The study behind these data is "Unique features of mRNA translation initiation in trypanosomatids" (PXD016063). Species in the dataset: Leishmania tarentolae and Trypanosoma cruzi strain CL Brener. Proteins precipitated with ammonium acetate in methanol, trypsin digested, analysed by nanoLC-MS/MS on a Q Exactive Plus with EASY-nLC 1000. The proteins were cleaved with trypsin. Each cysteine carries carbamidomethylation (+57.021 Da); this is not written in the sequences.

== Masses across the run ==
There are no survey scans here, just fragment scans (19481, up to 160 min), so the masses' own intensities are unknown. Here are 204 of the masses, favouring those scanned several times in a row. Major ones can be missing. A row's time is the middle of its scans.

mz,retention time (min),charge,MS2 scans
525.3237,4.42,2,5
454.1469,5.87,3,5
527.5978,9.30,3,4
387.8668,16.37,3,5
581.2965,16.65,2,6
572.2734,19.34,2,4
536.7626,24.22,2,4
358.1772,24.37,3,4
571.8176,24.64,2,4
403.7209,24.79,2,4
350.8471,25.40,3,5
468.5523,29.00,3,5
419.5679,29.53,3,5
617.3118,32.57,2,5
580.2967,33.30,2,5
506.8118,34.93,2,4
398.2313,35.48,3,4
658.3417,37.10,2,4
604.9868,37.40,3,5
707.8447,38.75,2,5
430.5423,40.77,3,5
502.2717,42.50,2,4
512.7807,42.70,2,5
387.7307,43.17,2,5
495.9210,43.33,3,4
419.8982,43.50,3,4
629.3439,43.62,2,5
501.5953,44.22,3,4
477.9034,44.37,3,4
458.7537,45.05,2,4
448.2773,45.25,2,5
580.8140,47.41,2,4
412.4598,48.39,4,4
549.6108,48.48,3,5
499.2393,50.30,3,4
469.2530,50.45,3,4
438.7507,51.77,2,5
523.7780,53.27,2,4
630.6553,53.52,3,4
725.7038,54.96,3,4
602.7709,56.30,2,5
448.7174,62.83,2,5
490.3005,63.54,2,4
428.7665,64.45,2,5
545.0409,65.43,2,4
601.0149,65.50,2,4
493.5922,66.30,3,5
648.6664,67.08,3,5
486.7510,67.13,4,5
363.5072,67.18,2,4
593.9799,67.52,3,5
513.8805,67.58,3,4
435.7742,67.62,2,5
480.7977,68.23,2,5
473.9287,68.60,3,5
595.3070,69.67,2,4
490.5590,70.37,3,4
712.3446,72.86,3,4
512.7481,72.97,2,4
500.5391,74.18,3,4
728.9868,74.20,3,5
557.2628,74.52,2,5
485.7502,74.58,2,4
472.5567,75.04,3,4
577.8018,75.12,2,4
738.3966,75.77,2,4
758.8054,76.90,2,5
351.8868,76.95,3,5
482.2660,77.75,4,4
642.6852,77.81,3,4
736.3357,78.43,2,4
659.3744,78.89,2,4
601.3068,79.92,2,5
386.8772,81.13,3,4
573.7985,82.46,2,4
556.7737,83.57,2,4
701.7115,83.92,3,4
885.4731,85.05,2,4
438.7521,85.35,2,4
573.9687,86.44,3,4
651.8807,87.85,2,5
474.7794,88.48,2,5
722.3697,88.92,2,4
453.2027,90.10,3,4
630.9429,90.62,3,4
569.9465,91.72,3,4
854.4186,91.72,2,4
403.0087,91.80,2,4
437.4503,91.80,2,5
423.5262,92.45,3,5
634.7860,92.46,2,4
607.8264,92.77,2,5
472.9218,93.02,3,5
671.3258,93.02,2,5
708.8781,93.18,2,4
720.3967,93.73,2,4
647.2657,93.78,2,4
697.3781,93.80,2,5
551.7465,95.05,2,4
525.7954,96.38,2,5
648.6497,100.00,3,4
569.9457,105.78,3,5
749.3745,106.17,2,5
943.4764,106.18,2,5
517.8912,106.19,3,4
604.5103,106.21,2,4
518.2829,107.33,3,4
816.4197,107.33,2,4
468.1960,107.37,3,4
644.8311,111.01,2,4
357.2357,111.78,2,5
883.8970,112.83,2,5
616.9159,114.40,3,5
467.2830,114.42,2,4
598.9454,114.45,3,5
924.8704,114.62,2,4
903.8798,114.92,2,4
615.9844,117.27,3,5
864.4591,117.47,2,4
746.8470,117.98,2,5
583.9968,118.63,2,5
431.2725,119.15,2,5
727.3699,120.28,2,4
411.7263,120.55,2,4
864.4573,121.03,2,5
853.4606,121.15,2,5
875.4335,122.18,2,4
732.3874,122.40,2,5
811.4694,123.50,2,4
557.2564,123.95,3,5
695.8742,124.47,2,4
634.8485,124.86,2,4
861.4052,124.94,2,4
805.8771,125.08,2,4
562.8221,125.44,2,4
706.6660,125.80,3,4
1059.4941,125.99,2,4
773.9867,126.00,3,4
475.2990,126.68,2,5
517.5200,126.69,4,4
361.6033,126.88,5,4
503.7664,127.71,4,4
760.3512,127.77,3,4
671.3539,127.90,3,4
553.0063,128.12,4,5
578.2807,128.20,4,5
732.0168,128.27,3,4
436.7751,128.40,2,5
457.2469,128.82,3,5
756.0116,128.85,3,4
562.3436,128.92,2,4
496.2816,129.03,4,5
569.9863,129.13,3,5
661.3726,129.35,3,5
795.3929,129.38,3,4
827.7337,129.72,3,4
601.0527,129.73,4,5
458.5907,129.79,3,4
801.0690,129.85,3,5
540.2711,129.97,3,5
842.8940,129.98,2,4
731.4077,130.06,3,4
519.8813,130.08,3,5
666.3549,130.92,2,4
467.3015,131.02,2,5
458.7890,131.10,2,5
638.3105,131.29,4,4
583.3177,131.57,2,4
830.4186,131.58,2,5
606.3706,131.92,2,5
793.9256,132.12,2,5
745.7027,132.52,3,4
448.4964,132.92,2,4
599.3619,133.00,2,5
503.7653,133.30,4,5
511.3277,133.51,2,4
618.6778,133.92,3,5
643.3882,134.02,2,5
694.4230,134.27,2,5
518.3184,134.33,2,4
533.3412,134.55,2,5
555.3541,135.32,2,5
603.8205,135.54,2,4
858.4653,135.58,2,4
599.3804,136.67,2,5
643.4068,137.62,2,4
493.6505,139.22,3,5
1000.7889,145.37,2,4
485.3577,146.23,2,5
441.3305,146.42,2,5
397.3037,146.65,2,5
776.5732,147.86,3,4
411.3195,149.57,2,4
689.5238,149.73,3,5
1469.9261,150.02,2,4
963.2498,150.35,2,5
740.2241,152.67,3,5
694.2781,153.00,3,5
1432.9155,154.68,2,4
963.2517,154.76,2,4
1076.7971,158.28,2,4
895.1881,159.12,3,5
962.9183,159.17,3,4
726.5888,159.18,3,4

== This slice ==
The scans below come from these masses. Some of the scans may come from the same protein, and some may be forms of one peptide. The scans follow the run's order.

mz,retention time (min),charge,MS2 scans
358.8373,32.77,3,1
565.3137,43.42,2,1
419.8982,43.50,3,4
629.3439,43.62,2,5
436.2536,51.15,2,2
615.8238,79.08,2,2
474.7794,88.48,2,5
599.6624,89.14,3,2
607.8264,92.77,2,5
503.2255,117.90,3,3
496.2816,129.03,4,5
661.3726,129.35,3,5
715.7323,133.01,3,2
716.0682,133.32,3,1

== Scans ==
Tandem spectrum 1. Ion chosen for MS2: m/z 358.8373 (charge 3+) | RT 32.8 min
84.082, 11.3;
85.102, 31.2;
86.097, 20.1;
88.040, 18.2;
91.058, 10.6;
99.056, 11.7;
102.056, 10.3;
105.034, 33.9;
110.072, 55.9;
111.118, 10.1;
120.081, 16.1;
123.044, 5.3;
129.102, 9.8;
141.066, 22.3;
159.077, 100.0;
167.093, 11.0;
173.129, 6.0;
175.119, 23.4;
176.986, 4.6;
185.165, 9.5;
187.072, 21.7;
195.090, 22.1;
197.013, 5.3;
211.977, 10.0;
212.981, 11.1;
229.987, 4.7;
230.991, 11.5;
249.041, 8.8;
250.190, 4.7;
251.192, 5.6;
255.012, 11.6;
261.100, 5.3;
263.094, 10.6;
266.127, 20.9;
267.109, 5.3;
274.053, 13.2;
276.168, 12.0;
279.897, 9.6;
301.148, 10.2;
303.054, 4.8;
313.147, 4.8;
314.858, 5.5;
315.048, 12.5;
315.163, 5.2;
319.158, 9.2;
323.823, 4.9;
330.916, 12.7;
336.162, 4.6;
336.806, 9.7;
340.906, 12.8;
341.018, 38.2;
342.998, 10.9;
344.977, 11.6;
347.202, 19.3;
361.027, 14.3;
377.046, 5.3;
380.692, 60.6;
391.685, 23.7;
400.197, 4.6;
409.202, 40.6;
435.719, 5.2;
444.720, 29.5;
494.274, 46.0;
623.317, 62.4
Potential peptides:
* DAAGHEFATR 0.99
Peaks accounted for:
| m/z | ion |
|---|---|
| 159.077 | a2 |
| 623.317 | y5 |
| 380.692 | y6^2 |
| 110.072 | immonium H |
| 494.274 | y4 |
| 409.202 | y7^2 |
| 444.720 | y8^2 |
| 175.119 | y1 |
| 195.090 | int(GH) |
| 187.072 | b2 |
| 266.127 | int(AGH) |
| 347.202 | y3 |
| 88.040 | a1 |
| 120.081 | immonium F |
| 276.168 | y2 |
| 167.093 | int(GH-CO) |
| 102.056 | immonium E |
| 267.109 | int(HE) |
| 435.719 | y8-H2O^2 |
| 400.197 | y7-H2O^2 |

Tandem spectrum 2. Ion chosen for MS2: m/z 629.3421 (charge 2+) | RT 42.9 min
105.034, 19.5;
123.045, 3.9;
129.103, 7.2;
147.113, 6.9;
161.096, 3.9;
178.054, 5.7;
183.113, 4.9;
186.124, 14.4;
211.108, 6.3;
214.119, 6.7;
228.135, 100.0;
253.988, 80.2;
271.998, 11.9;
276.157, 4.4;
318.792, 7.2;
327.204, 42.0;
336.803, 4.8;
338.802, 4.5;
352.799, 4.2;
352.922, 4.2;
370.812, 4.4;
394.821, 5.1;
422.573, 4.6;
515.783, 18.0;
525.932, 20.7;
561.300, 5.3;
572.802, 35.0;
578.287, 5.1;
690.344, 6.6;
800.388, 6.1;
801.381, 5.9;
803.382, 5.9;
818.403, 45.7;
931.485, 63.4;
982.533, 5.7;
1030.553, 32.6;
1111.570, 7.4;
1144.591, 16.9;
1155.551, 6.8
Potential peptides:
* INVIQEREEK 0.99
Peaks accounted for:
| m/z | ion |
|---|---|
| 228.135 | b2 |
| 931.485 | y7 |
| 818.403 | y6 |
| 327.204 | b3 |
| 572.802 | y9^2 |
| 1030.553 | y8 |
| 515.783 | y8^2 |
| 1144.591 | y9 |
| 186.124 | int(NV-CO) |
| 1111.570 | b9 |
| 129.103 | y1-H2O |
| 147.113 | y1 |
| 214.119 | int(NV) |
| 690.344 | y5 |
| 211.108 | b2-NH3 |
| 800.388 | y6-H2O |
| 801.381 | y6-NH3 |
| 982.533 | b8 |
| 561.300 | y4 |
| 276.157 | y2 |

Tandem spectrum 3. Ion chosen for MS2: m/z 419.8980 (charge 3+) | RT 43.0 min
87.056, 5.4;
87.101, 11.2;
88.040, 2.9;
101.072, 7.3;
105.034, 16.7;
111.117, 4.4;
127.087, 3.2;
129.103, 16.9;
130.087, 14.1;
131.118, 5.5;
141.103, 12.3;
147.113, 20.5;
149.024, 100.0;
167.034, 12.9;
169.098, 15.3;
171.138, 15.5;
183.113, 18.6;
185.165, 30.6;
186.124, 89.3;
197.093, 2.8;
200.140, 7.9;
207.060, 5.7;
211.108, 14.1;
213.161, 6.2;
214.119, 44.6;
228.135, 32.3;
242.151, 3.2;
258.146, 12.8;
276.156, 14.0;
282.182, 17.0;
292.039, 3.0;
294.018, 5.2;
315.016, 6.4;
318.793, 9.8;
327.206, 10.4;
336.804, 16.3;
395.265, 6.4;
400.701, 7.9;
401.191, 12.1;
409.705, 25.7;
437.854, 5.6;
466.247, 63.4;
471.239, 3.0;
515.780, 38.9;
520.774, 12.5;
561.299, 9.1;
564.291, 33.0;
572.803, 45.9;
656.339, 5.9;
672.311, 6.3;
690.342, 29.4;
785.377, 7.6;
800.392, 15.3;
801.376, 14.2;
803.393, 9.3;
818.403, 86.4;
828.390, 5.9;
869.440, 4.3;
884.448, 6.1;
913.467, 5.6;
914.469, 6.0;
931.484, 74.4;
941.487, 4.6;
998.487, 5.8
The same neutral mass as scan 2, in a different charge state and at about the same time. Recurring here: that scan's y1, y2, y4, y5, y6, y7, y8^2 and y9^2.
Potential peptides:
* INVIQEREEK 0.99
Peaks accounted for:
| m/z | ion |
|---|---|
| 186.124 | int(NV-CO) |
| 818.403 | y6 |
| 931.484 | y7 |
| 466.247 | y7^2 |
| 572.803 | y9^2 |
| 214.119 | int(NV) |
| 515.780 | y8^2 |
| 564.291 | y9-NH3^2 |
| 228.135 | b2 |
| 185.165 | int(VI-CO) |
| 690.342 | y5 |
| 409.705 | y6^2 |
| 147.113 | y1 |
| 129.103 | y1-H2O |
| 800.392 | y6-H2O |
| 801.376 | y6-NH3 |
| 130.087 | y1-NH3 |
| 211.108 | b2-NH3 |
| 276.156 | y2 |
| 258.146 | y2-H2O |
| 401.191 | y6-NH3^2 |
| 327.206 | b3 |
| 561.299 | y4 |
| 400.701 | y6-H2O^2 |
| 200.140 | a2 |
| 101.072 | immonium Q |
| 213.161 | int(VI) |
| 914.469 | y7-H2O+i |
| 913.467 | y7-H2O |
| 87.056 | immonium N |
| 242.151 | int(IQ) |

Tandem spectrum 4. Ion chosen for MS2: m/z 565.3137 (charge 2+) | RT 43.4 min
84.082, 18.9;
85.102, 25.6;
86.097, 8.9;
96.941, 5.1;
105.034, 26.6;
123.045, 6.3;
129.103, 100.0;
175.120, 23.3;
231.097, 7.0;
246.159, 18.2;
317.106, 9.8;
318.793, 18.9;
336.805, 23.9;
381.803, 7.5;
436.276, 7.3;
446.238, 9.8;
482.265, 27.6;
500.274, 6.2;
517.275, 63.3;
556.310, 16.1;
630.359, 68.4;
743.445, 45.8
Potential peptides:
* EEKLIAAEAR 0.99
Peaks accounted for:
| m/z | ion |
|---|---|
| 630.359 | y6 |
| 517.275 | y5 |
| 743.445 | y7 |
| 482.265 | b4-H2O |
| 175.120 | y1 |
| 84.082 | immonium K-NH3 |
| 246.159 | y2 |
| 556.310 | parent-H2O^2 |
| 446.238 | y4 |
| 86.097 | immonium L/I |
| 436.276 | y8^2 |
| 231.097 | a2 |
| 500.274 | b4 |

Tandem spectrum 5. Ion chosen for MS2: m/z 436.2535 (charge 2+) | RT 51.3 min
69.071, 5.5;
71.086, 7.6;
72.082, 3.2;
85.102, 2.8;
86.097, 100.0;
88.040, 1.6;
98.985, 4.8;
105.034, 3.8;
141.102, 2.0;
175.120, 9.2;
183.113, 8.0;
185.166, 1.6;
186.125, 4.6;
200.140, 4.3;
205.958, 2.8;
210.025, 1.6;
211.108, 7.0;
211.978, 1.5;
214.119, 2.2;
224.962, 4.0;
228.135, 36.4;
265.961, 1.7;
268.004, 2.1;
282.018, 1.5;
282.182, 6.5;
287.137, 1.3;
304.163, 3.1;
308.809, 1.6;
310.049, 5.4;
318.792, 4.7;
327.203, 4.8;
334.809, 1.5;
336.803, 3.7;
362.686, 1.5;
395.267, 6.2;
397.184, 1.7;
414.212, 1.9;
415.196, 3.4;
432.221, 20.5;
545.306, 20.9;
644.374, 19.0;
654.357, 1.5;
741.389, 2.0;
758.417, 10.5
Compared with scan 2, the neutral mass is about 386.18 Da lighter. The peaks in common include scan 2's b2 and b3. Moved by the same mass: scan 2's y4 to 175.120 (y1 here), y5 to 304.163 (y2 here), y6 to 432.221 (y3 here), y7 to 545.306 (y4 here), y8 to 644.374 (y5 here).
Potential peptides:
* INVIQER 0.99
Peaks accounted for:
| m/z | ion |
|---|---|
| 86.097 | immonium L/I |
| 228.135 | b2 |
| 545.306 | y4 |
| 432.221 | y3 |
| 644.374 | y5 |
| 758.417 | y6 |
| 175.120 | y1 |
| 211.108 | b2-NH3 |
| 327.203 | b3 |
| 186.125 | int(NV-CO) |
| 200.140 | a2 |
| 415.196 | y3-NH3 |
| 72.082 | immonium V |
| 304.163 | y2 |
| 214.119 | int(NV) |
| 741.389 | y6-NH3 |
| 414.212 | y3-H2O |
| 287.137 | y2-NH3 |

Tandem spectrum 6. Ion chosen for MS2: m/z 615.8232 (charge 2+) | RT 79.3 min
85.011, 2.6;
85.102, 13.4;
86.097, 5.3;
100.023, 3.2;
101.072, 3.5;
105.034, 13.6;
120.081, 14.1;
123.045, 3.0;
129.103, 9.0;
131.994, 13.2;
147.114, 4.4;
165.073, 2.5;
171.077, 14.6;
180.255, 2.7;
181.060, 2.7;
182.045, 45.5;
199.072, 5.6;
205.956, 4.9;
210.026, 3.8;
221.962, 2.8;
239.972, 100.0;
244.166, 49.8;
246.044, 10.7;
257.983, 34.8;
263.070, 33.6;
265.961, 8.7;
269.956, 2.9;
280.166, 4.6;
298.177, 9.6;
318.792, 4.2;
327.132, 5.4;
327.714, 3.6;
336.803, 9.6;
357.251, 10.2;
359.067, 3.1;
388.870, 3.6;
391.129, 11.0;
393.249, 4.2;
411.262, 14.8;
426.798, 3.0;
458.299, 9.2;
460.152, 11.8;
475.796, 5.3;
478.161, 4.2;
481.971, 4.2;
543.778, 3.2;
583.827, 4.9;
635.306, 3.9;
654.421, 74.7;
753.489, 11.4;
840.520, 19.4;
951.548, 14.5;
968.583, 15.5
Potential peptides:
* DM[Oxidation]QSVPVTLPK 0.99
Peaks accounted for:
| m/z | ion |
|---|---|
| 654.421 | y6 |
| 244.166 | y2 |
| 263.070 | b2 |
| 840.520 | y8 |
| 968.583 | y9 |
| 411.262 | int(PVTL) |
| 951.548 | y9-NH3 |
| 460.152 | b4-H2O |
| 753.489 | y7 |
| 391.129 | b3 |
| 357.251 | y3 |
| 298.177 | int(PVT) |
| 458.299 | y4 |
| 129.103 | y1-H2O |
| 199.072 | b2-CH4SO |
| 327.132 | b3-CH4SO |
| 86.097 | immonium L/I |
| 583.827 | parent-CH4SO^2 |
| 280.166 | int(PVT-H2O) |
| 147.114 | y1 |
| 478.161 | b4 |
| 327.714 | y6^2 |
| 101.072 | immonium Q |

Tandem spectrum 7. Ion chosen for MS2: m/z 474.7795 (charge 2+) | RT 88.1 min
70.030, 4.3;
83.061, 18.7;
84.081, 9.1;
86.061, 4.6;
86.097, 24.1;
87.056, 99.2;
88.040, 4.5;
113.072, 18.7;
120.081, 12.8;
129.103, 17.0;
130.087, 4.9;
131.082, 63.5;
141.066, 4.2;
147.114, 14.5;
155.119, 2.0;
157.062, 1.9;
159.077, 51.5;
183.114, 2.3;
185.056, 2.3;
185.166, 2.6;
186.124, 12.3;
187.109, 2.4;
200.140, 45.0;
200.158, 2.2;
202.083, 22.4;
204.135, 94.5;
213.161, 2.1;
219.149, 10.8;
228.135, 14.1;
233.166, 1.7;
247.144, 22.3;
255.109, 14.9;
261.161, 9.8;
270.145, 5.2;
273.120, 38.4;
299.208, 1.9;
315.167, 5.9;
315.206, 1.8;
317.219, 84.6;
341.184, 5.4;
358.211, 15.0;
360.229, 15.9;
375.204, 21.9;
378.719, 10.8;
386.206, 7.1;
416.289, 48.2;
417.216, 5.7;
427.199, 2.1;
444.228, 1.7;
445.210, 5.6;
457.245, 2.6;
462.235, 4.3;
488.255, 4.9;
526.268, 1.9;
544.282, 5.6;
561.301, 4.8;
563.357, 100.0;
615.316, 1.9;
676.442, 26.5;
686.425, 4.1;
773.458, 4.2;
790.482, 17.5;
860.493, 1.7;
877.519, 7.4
Potential peptides:
* ASNIFVIGK 0.99
Peaks accounted for:
| m/z | ion |
|---|---|
| 563.357 | y5 |
| 87.056 | immonium N |
| 204.135 | y2 |
| 317.219 | y3 |
| 131.082 | a2 |
| 159.077 | b2 |
| 416.289 | y4 |
| 200.140 | int(NI-CO) |
| 273.120 | b3 |
| 676.442 | y6 |
| 86.097 | immonium L/I |
| 202.083 | int(SN) |
| 247.144 | int(FV) |
| 375.204 | int(NIF) |
| 790.482 | y7 |
| 129.103 | y1-H2O |
| 360.229 | int(IFV) |
| 358.211 | a4 |
| 255.109 | b3-H2O |
| 147.114 | y1 |
| 228.135 | int(NI) |
| 120.081 | immonium F |
| 186.124 | y2-H2O |
| 219.149 | int(FV-CO) |
| 261.161 | int(IF) |
| 84.081 | immonium K-NH3 |
| 877.519 | y8 |
| 386.206 | b4 |
| 315.167 | int(SNI) |
| 130.087 | y1-NH3 |
| 462.235 | int(SNIF) |
| 773.458 | y7-NH3 |
| 141.066 | b2-H2O |
| 185.166 | int(VI-CO) |
| 187.109 | y2-NH3 |
| 213.161 | int(VI) |
| 299.208 | y3-H2O |
| 615.316 | b6-NH3 |
| 860.493 | y8-NH3 |
| 233.166 | int(IF-CO) |

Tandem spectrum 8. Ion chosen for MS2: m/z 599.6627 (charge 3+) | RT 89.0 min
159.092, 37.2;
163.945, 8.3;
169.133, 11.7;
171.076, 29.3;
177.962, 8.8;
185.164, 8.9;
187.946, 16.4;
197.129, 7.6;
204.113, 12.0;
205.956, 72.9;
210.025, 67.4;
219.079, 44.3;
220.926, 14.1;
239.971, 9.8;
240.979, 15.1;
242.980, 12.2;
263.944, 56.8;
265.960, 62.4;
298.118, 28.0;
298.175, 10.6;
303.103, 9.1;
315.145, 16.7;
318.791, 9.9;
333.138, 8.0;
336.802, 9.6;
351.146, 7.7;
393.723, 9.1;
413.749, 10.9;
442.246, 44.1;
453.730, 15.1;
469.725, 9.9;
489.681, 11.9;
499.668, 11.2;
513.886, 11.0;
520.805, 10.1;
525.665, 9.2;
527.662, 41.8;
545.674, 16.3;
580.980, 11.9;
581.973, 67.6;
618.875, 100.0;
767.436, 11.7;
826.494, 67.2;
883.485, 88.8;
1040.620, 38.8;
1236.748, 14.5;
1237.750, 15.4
Potential peptides:
* DMQSVPVTLPKQQGLR 0.60
Peaks accounted for:
| m/z | ion |
|---|---|
| 618.875 | y11^2 |
| 826.494 | y7 |
| 219.079 | a2 |
| 1040.620 | y9 |
| 1237.750 | y11+i |
| 1236.748 | y11 |
| 767.436 | y14-NH3^2 |
| 413.749 | y7^2 |
| 298.175 | int(PVT) |
| 520.805 | y9^2 |

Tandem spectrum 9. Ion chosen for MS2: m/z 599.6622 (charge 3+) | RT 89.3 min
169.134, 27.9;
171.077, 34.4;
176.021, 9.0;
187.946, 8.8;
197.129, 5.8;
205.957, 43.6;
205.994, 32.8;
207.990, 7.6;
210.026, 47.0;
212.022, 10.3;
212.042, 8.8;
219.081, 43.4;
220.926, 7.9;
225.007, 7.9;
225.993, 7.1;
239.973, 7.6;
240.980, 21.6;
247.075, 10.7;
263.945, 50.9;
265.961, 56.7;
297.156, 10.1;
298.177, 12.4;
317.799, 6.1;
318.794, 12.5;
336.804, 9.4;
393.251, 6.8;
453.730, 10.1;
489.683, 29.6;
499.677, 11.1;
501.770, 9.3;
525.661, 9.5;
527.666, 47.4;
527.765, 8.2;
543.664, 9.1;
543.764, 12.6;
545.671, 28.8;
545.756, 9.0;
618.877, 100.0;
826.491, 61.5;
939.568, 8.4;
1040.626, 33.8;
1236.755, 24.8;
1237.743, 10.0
Potential peptides:
* DMQSVPVTLPKQQGLR 0.90
Peaks accounted for:
| m/z | ion |
|---|---|
| 618.877 | y11^2 |
| 826.491 | y7 |
| 219.081 | a2 |
| 1040.626 | y9 |
| 1236.755 | y11 |
| 298.177 | int(PVT) |
| 247.075 | b2 |
| 939.568 | y8 |

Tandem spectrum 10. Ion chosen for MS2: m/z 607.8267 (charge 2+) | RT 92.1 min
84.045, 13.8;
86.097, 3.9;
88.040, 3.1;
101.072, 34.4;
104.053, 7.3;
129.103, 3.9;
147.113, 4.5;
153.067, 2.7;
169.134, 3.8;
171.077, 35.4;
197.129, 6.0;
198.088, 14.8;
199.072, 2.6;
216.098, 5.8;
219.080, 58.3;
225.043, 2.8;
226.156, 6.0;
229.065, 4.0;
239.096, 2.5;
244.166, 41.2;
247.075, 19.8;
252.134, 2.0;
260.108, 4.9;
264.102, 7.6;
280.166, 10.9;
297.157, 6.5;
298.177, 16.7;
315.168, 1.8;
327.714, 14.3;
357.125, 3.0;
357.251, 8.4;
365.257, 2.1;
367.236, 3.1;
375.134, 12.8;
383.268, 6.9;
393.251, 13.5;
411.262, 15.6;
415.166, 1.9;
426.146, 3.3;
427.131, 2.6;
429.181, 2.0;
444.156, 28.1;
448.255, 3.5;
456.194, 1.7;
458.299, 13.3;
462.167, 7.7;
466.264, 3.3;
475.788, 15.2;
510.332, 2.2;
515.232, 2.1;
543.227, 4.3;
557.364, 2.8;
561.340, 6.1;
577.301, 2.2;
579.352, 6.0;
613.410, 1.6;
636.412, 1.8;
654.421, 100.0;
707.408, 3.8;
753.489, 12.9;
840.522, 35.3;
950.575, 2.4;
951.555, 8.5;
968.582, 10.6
Relative to scan 6, this peptide measures about 15.99 Da lighter. The peaks in common include scan 6's y2, y3, y4, y6, y6^2, y7, y8 and y9. Shifted by that mass: that scan's b2 to 247.075, b3 to 375.134, b4 to 462.167.
Potential peptides:
* DMQSVPVTLPK 0.99
Peaks accounted for:
| m/z | ion |
|---|---|
| 654.421 | y6 |
| 219.080 | a2 |
| 244.166 | y2 |
| 840.522 | y8 |
| 101.072 | immonium Q |
| 444.156 | b4-H2O |
| 247.075 | b2 |
| 298.177 | int(PVT) |
| 411.262 | int(PVTL) |
| 475.788 | y9-H2O^2 |
| 198.088 | int(QS-H2O) |
| 327.714 | y6^2 |
| 84.045 | immonium Q-NH3 |
| 458.299 | y4 |
| 753.489 | y7 |
| 375.134 | b3 |
| 280.166 | int(PVT-H2O) |
| 968.582 | y9 |
| 951.555 | y9-NH3 |
| 357.251 | y3 |
| 462.167 | b4 |
| 104.053 | immonium M |
| 297.157 | int(QSV-H2O) |
| 226.156 | y2-H2O |
| 197.129 | int(VP) |
| 216.098 | int(QS) |
| 260.108 | int(MQ) |
| 147.113 | y1 |
| 543.227 | b5-H2O |
| 229.065 | b2-H2O |
| 129.103 | y1-H2O |
| 86.097 | immonium L/I |
| 169.134 | int(VP-CO) |
| 88.040 | a1 |
| 357.125 | b3-H2O |
| 557.364 | y5 |
| 950.575 | y9-H2O |
| 636.412 | y6-H2O |
| 315.168 | int(QSV) |

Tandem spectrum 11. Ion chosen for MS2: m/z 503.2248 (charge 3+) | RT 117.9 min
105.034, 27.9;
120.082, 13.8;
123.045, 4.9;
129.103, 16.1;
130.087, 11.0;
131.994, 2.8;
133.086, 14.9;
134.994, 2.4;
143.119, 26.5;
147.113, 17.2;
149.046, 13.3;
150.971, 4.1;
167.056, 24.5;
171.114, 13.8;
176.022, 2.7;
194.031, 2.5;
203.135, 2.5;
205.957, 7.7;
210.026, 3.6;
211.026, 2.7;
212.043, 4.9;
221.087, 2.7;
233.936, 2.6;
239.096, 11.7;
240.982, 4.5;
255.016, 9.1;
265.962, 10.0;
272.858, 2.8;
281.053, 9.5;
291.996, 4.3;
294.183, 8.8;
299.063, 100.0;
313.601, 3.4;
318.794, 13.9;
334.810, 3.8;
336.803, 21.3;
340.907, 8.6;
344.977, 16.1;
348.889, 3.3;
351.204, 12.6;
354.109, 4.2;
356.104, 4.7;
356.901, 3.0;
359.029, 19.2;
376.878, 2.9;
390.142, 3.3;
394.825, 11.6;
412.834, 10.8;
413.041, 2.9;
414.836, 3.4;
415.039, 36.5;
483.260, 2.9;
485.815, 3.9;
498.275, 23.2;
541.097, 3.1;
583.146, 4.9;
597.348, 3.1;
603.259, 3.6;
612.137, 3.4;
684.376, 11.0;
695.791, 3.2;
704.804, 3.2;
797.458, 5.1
Potential peptides: unidentified

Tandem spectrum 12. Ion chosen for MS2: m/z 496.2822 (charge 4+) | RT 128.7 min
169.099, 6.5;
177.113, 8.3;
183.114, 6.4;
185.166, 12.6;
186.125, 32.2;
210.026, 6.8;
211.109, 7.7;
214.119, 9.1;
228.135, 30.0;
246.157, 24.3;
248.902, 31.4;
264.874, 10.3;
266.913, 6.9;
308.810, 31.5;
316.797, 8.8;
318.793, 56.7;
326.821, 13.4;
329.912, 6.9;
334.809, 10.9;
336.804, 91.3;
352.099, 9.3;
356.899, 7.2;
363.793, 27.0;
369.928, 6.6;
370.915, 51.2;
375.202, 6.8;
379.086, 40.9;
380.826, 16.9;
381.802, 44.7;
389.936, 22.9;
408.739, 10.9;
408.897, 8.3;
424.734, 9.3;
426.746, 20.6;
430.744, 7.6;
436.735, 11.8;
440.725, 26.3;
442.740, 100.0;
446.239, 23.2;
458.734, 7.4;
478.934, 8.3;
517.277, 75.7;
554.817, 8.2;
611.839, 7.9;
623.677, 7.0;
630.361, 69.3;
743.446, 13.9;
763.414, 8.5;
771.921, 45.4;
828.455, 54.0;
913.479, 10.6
Compared with scan 3, this peptide measures about 724.43 Da heavier. The peaks in common include scan 3's b2. Shifted by that mass, divided by the ion's charge: that scan's y6^2 to 771.921 (y13^2 here), y7^2 to 828.455 (y14^2 here).
Potential peptides:
* INVIQEREEKLIAAEAR 0.99
Peaks accounted for:
| m/z | ion |
|---|---|
| 517.277 | y5 |
| 630.361 | y6 |
| 828.455 | y14^2 |
| 771.921 | y13^2 |
| 228.135 | b2 |
| 246.157 | y2 |
| 446.239 | y4 |
| 743.446 | y7 |
| 763.414 | y13-NH3^2 |
| 211.109 | b2-NH3 |
| 623.677 | y16^3 |
| 375.202 | y3 |

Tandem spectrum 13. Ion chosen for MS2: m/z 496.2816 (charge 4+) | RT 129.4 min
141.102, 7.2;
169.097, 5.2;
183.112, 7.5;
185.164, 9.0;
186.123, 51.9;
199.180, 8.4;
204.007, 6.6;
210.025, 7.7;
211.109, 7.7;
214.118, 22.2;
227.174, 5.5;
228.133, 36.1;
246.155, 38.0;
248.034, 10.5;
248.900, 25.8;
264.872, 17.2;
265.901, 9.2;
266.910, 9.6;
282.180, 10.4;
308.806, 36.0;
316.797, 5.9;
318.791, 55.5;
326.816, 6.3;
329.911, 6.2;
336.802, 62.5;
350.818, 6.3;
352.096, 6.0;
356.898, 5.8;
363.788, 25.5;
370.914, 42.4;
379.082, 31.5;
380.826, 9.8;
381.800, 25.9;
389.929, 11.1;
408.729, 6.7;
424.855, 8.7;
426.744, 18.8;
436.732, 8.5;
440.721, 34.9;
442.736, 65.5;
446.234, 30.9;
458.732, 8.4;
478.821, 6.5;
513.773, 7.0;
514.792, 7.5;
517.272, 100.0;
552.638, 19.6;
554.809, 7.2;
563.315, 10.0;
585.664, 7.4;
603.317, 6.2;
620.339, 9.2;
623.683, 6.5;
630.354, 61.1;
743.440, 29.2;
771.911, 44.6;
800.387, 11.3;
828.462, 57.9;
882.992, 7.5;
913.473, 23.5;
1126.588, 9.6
The same precursor as scan 12. Recurring here: that scan's y2, y4, y5, y6, y7, y13^2, y14^2 and y16^3.
Potential peptides:
* INVIQEREEKLIAAEAR 0.99
Peaks accounted for:
| m/z | ion |
|---|---|
| 517.272 | y5 |
| 630.354 | y6 |
| 828.462 | y14^2 |
| 771.911 | y13^2 |
| 246.155 | y2 |
| 228.133 | b2 |
| 446.234 | y4 |
| 743.440 | y7 |
| 552.638 | y14^3 |
| 620.339 | b10^2 |
| 211.109 | b2-NH3 |
| 585.664 | y15^3 |
| 623.683 | y16^3 |

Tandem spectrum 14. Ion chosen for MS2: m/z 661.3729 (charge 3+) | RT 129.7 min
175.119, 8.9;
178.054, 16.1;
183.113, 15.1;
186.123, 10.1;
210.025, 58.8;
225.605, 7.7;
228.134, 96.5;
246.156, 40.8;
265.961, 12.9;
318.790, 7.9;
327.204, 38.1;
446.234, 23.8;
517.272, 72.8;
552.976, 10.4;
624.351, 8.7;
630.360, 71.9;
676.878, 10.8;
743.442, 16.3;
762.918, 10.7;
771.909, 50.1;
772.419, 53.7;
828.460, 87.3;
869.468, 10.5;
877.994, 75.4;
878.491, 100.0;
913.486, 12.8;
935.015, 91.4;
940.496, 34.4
Same neutral mass as scan 13, at another charge and at about the same time. Shared peaks include that scan's b2, y2, y4, y5, y6, y7, y13^2 and y14^2.
Potential peptides:
* INVIQEREEKLIAAEAR 0.99
Peaks accounted for:
| m/z | ion |
|---|---|
| 878.491 | y15^2+i |
| 228.134 | b2 |
| 935.015 | y16^2 |
| 828.460 | y14^2 |
| 877.994 | y15^2 |
| 517.272 | y5 |
| 630.360 | y6 |
| 771.909 | y13^2 |
| 246.156 | y2 |
| 327.204 | b3 |
| 446.234 | y4 |
| 743.442 | y7 |
| 676.878 | b11^2 |
| 762.918 | y13-H2O^2 |
| 869.468 | y15-NH3^2 |
| 175.119 | y1 |

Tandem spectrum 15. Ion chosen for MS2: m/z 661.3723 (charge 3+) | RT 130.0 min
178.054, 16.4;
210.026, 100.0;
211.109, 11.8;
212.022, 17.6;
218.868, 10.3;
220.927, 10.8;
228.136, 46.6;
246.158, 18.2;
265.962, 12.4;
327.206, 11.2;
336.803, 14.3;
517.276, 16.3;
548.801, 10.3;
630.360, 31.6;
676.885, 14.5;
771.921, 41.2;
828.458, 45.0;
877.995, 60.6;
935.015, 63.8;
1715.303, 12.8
The same precursor as scan 14 and at about the same time. The peaks in common include scan 14's b11^2, y2, y5, y6, y13^2, y14^2, y15^2 and y16^2.
Potential peptides:
* INVIQEREEKLIAAEAR 0.90
Peaks accounted for:
| m/z | ion |
|---|---|
| 935.015 | y16^2 |
| 877.995 | y15^2 |
| 228.136 | b2 |
| 828.458 | y14^2 |
| 771.921 | y13^2 |
| 630.360 | y6 |
| 246.158 | y2 |
| 517.276 | y5 |
| 676.885 | b11^2 |
| 211.109 | b2-NH3 |
| 327.206 | b3 |

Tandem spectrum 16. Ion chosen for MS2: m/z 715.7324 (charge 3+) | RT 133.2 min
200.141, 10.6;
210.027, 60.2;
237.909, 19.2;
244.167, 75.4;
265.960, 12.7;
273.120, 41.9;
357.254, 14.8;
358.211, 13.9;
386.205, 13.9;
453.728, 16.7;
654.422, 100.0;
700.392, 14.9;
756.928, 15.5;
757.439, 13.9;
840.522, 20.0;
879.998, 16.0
Potential peptides:
* ASNIFVIGKDMQSVPVTLPK as its M+1 isotope 0.90
Peaks accounted for:
| m/z | ion |
|---|---|
| 654.422 | y6 |
| 244.167 | y2 |
| 273.120 | b3 |
| 840.522 | y8 |
| 879.998 | y16^2 |
| 756.928 | y14^2 |
| 700.392 | y13^2 |
| 357.254 | y3 |
| 386.205 | b4 |
| 358.211 | a4 |

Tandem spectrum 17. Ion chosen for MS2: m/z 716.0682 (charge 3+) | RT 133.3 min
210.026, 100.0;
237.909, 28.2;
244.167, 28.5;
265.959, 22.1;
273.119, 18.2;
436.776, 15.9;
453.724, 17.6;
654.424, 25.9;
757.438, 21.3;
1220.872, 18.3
Potential peptides:
* ASNIFVIGKDMQSVPVTLPK as its M+2 isotope 0.60
Peaks accounted for:
| m/z | ion |
|---|---|
| 244.167 | y2 |
| 654.424 | y6 |
| 273.119 | b3 |

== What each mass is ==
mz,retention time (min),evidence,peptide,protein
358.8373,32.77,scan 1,DAAGHEFATR,40S ribosomal protein S4 (Q4D5P4)
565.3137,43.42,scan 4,EEKLIAAEAR,40S ribosomal protein S4 (Q4D5P4)
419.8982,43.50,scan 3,INVIQEREEK,40S ribosomal protein S4 (Q4D5P4)
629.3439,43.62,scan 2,INVIQEREEK,40S ribosomal protein S4 (Q4D5P4)
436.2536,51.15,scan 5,INVIQER,40S ribosomal protein S4 (Q4D5P4)
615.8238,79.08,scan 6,DM[Oxidation]QSVPVTLPK,40S ribosomal protein S4 (Q4D5P4)
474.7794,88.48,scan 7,ASNIFVIGK,40S ribosomal protein S4 (Q4D5P4)
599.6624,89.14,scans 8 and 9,DMQSVPVTLPKQQGLR,40S ribosomal protein S4 (Q4D5P4)
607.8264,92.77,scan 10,DMQSVPVTLPK,40S ribosomal protein S4 (Q4D5P4)
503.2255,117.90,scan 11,unassigned,-
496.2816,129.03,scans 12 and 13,INVIQEREEKLIAAEAR,40S ribosomal protein S4 (Q4D5P4)
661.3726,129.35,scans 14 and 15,INVIQEREEKLIAAEAR,40S ribosomal protein S4 (Q4D5P4)
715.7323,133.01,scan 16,ASNIFVIGKDMQSVPVTLPK as its M+1 isotope,40S ribosomal protein S4 (Q4D5P4)
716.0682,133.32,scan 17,ASNIFVIGKDMQSVPVTLPK as its M+2 isotope (uncertain),"40S ribosomal protein S4 (Q4D5P4), if the peptide is right"

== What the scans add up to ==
- Scans 1, 2, 3, 4, 5, 6, 7, 9, 10, 12, 13, 14, 15 and 16: 9 peptides of 40S ribosomal protein S4 (Tc00.1047053509683.117, Q4D5P4, Trypanosoma cruzi). These scans cover residues 209-260 of its 273 residues. Scans 8 and 17 may belong here too.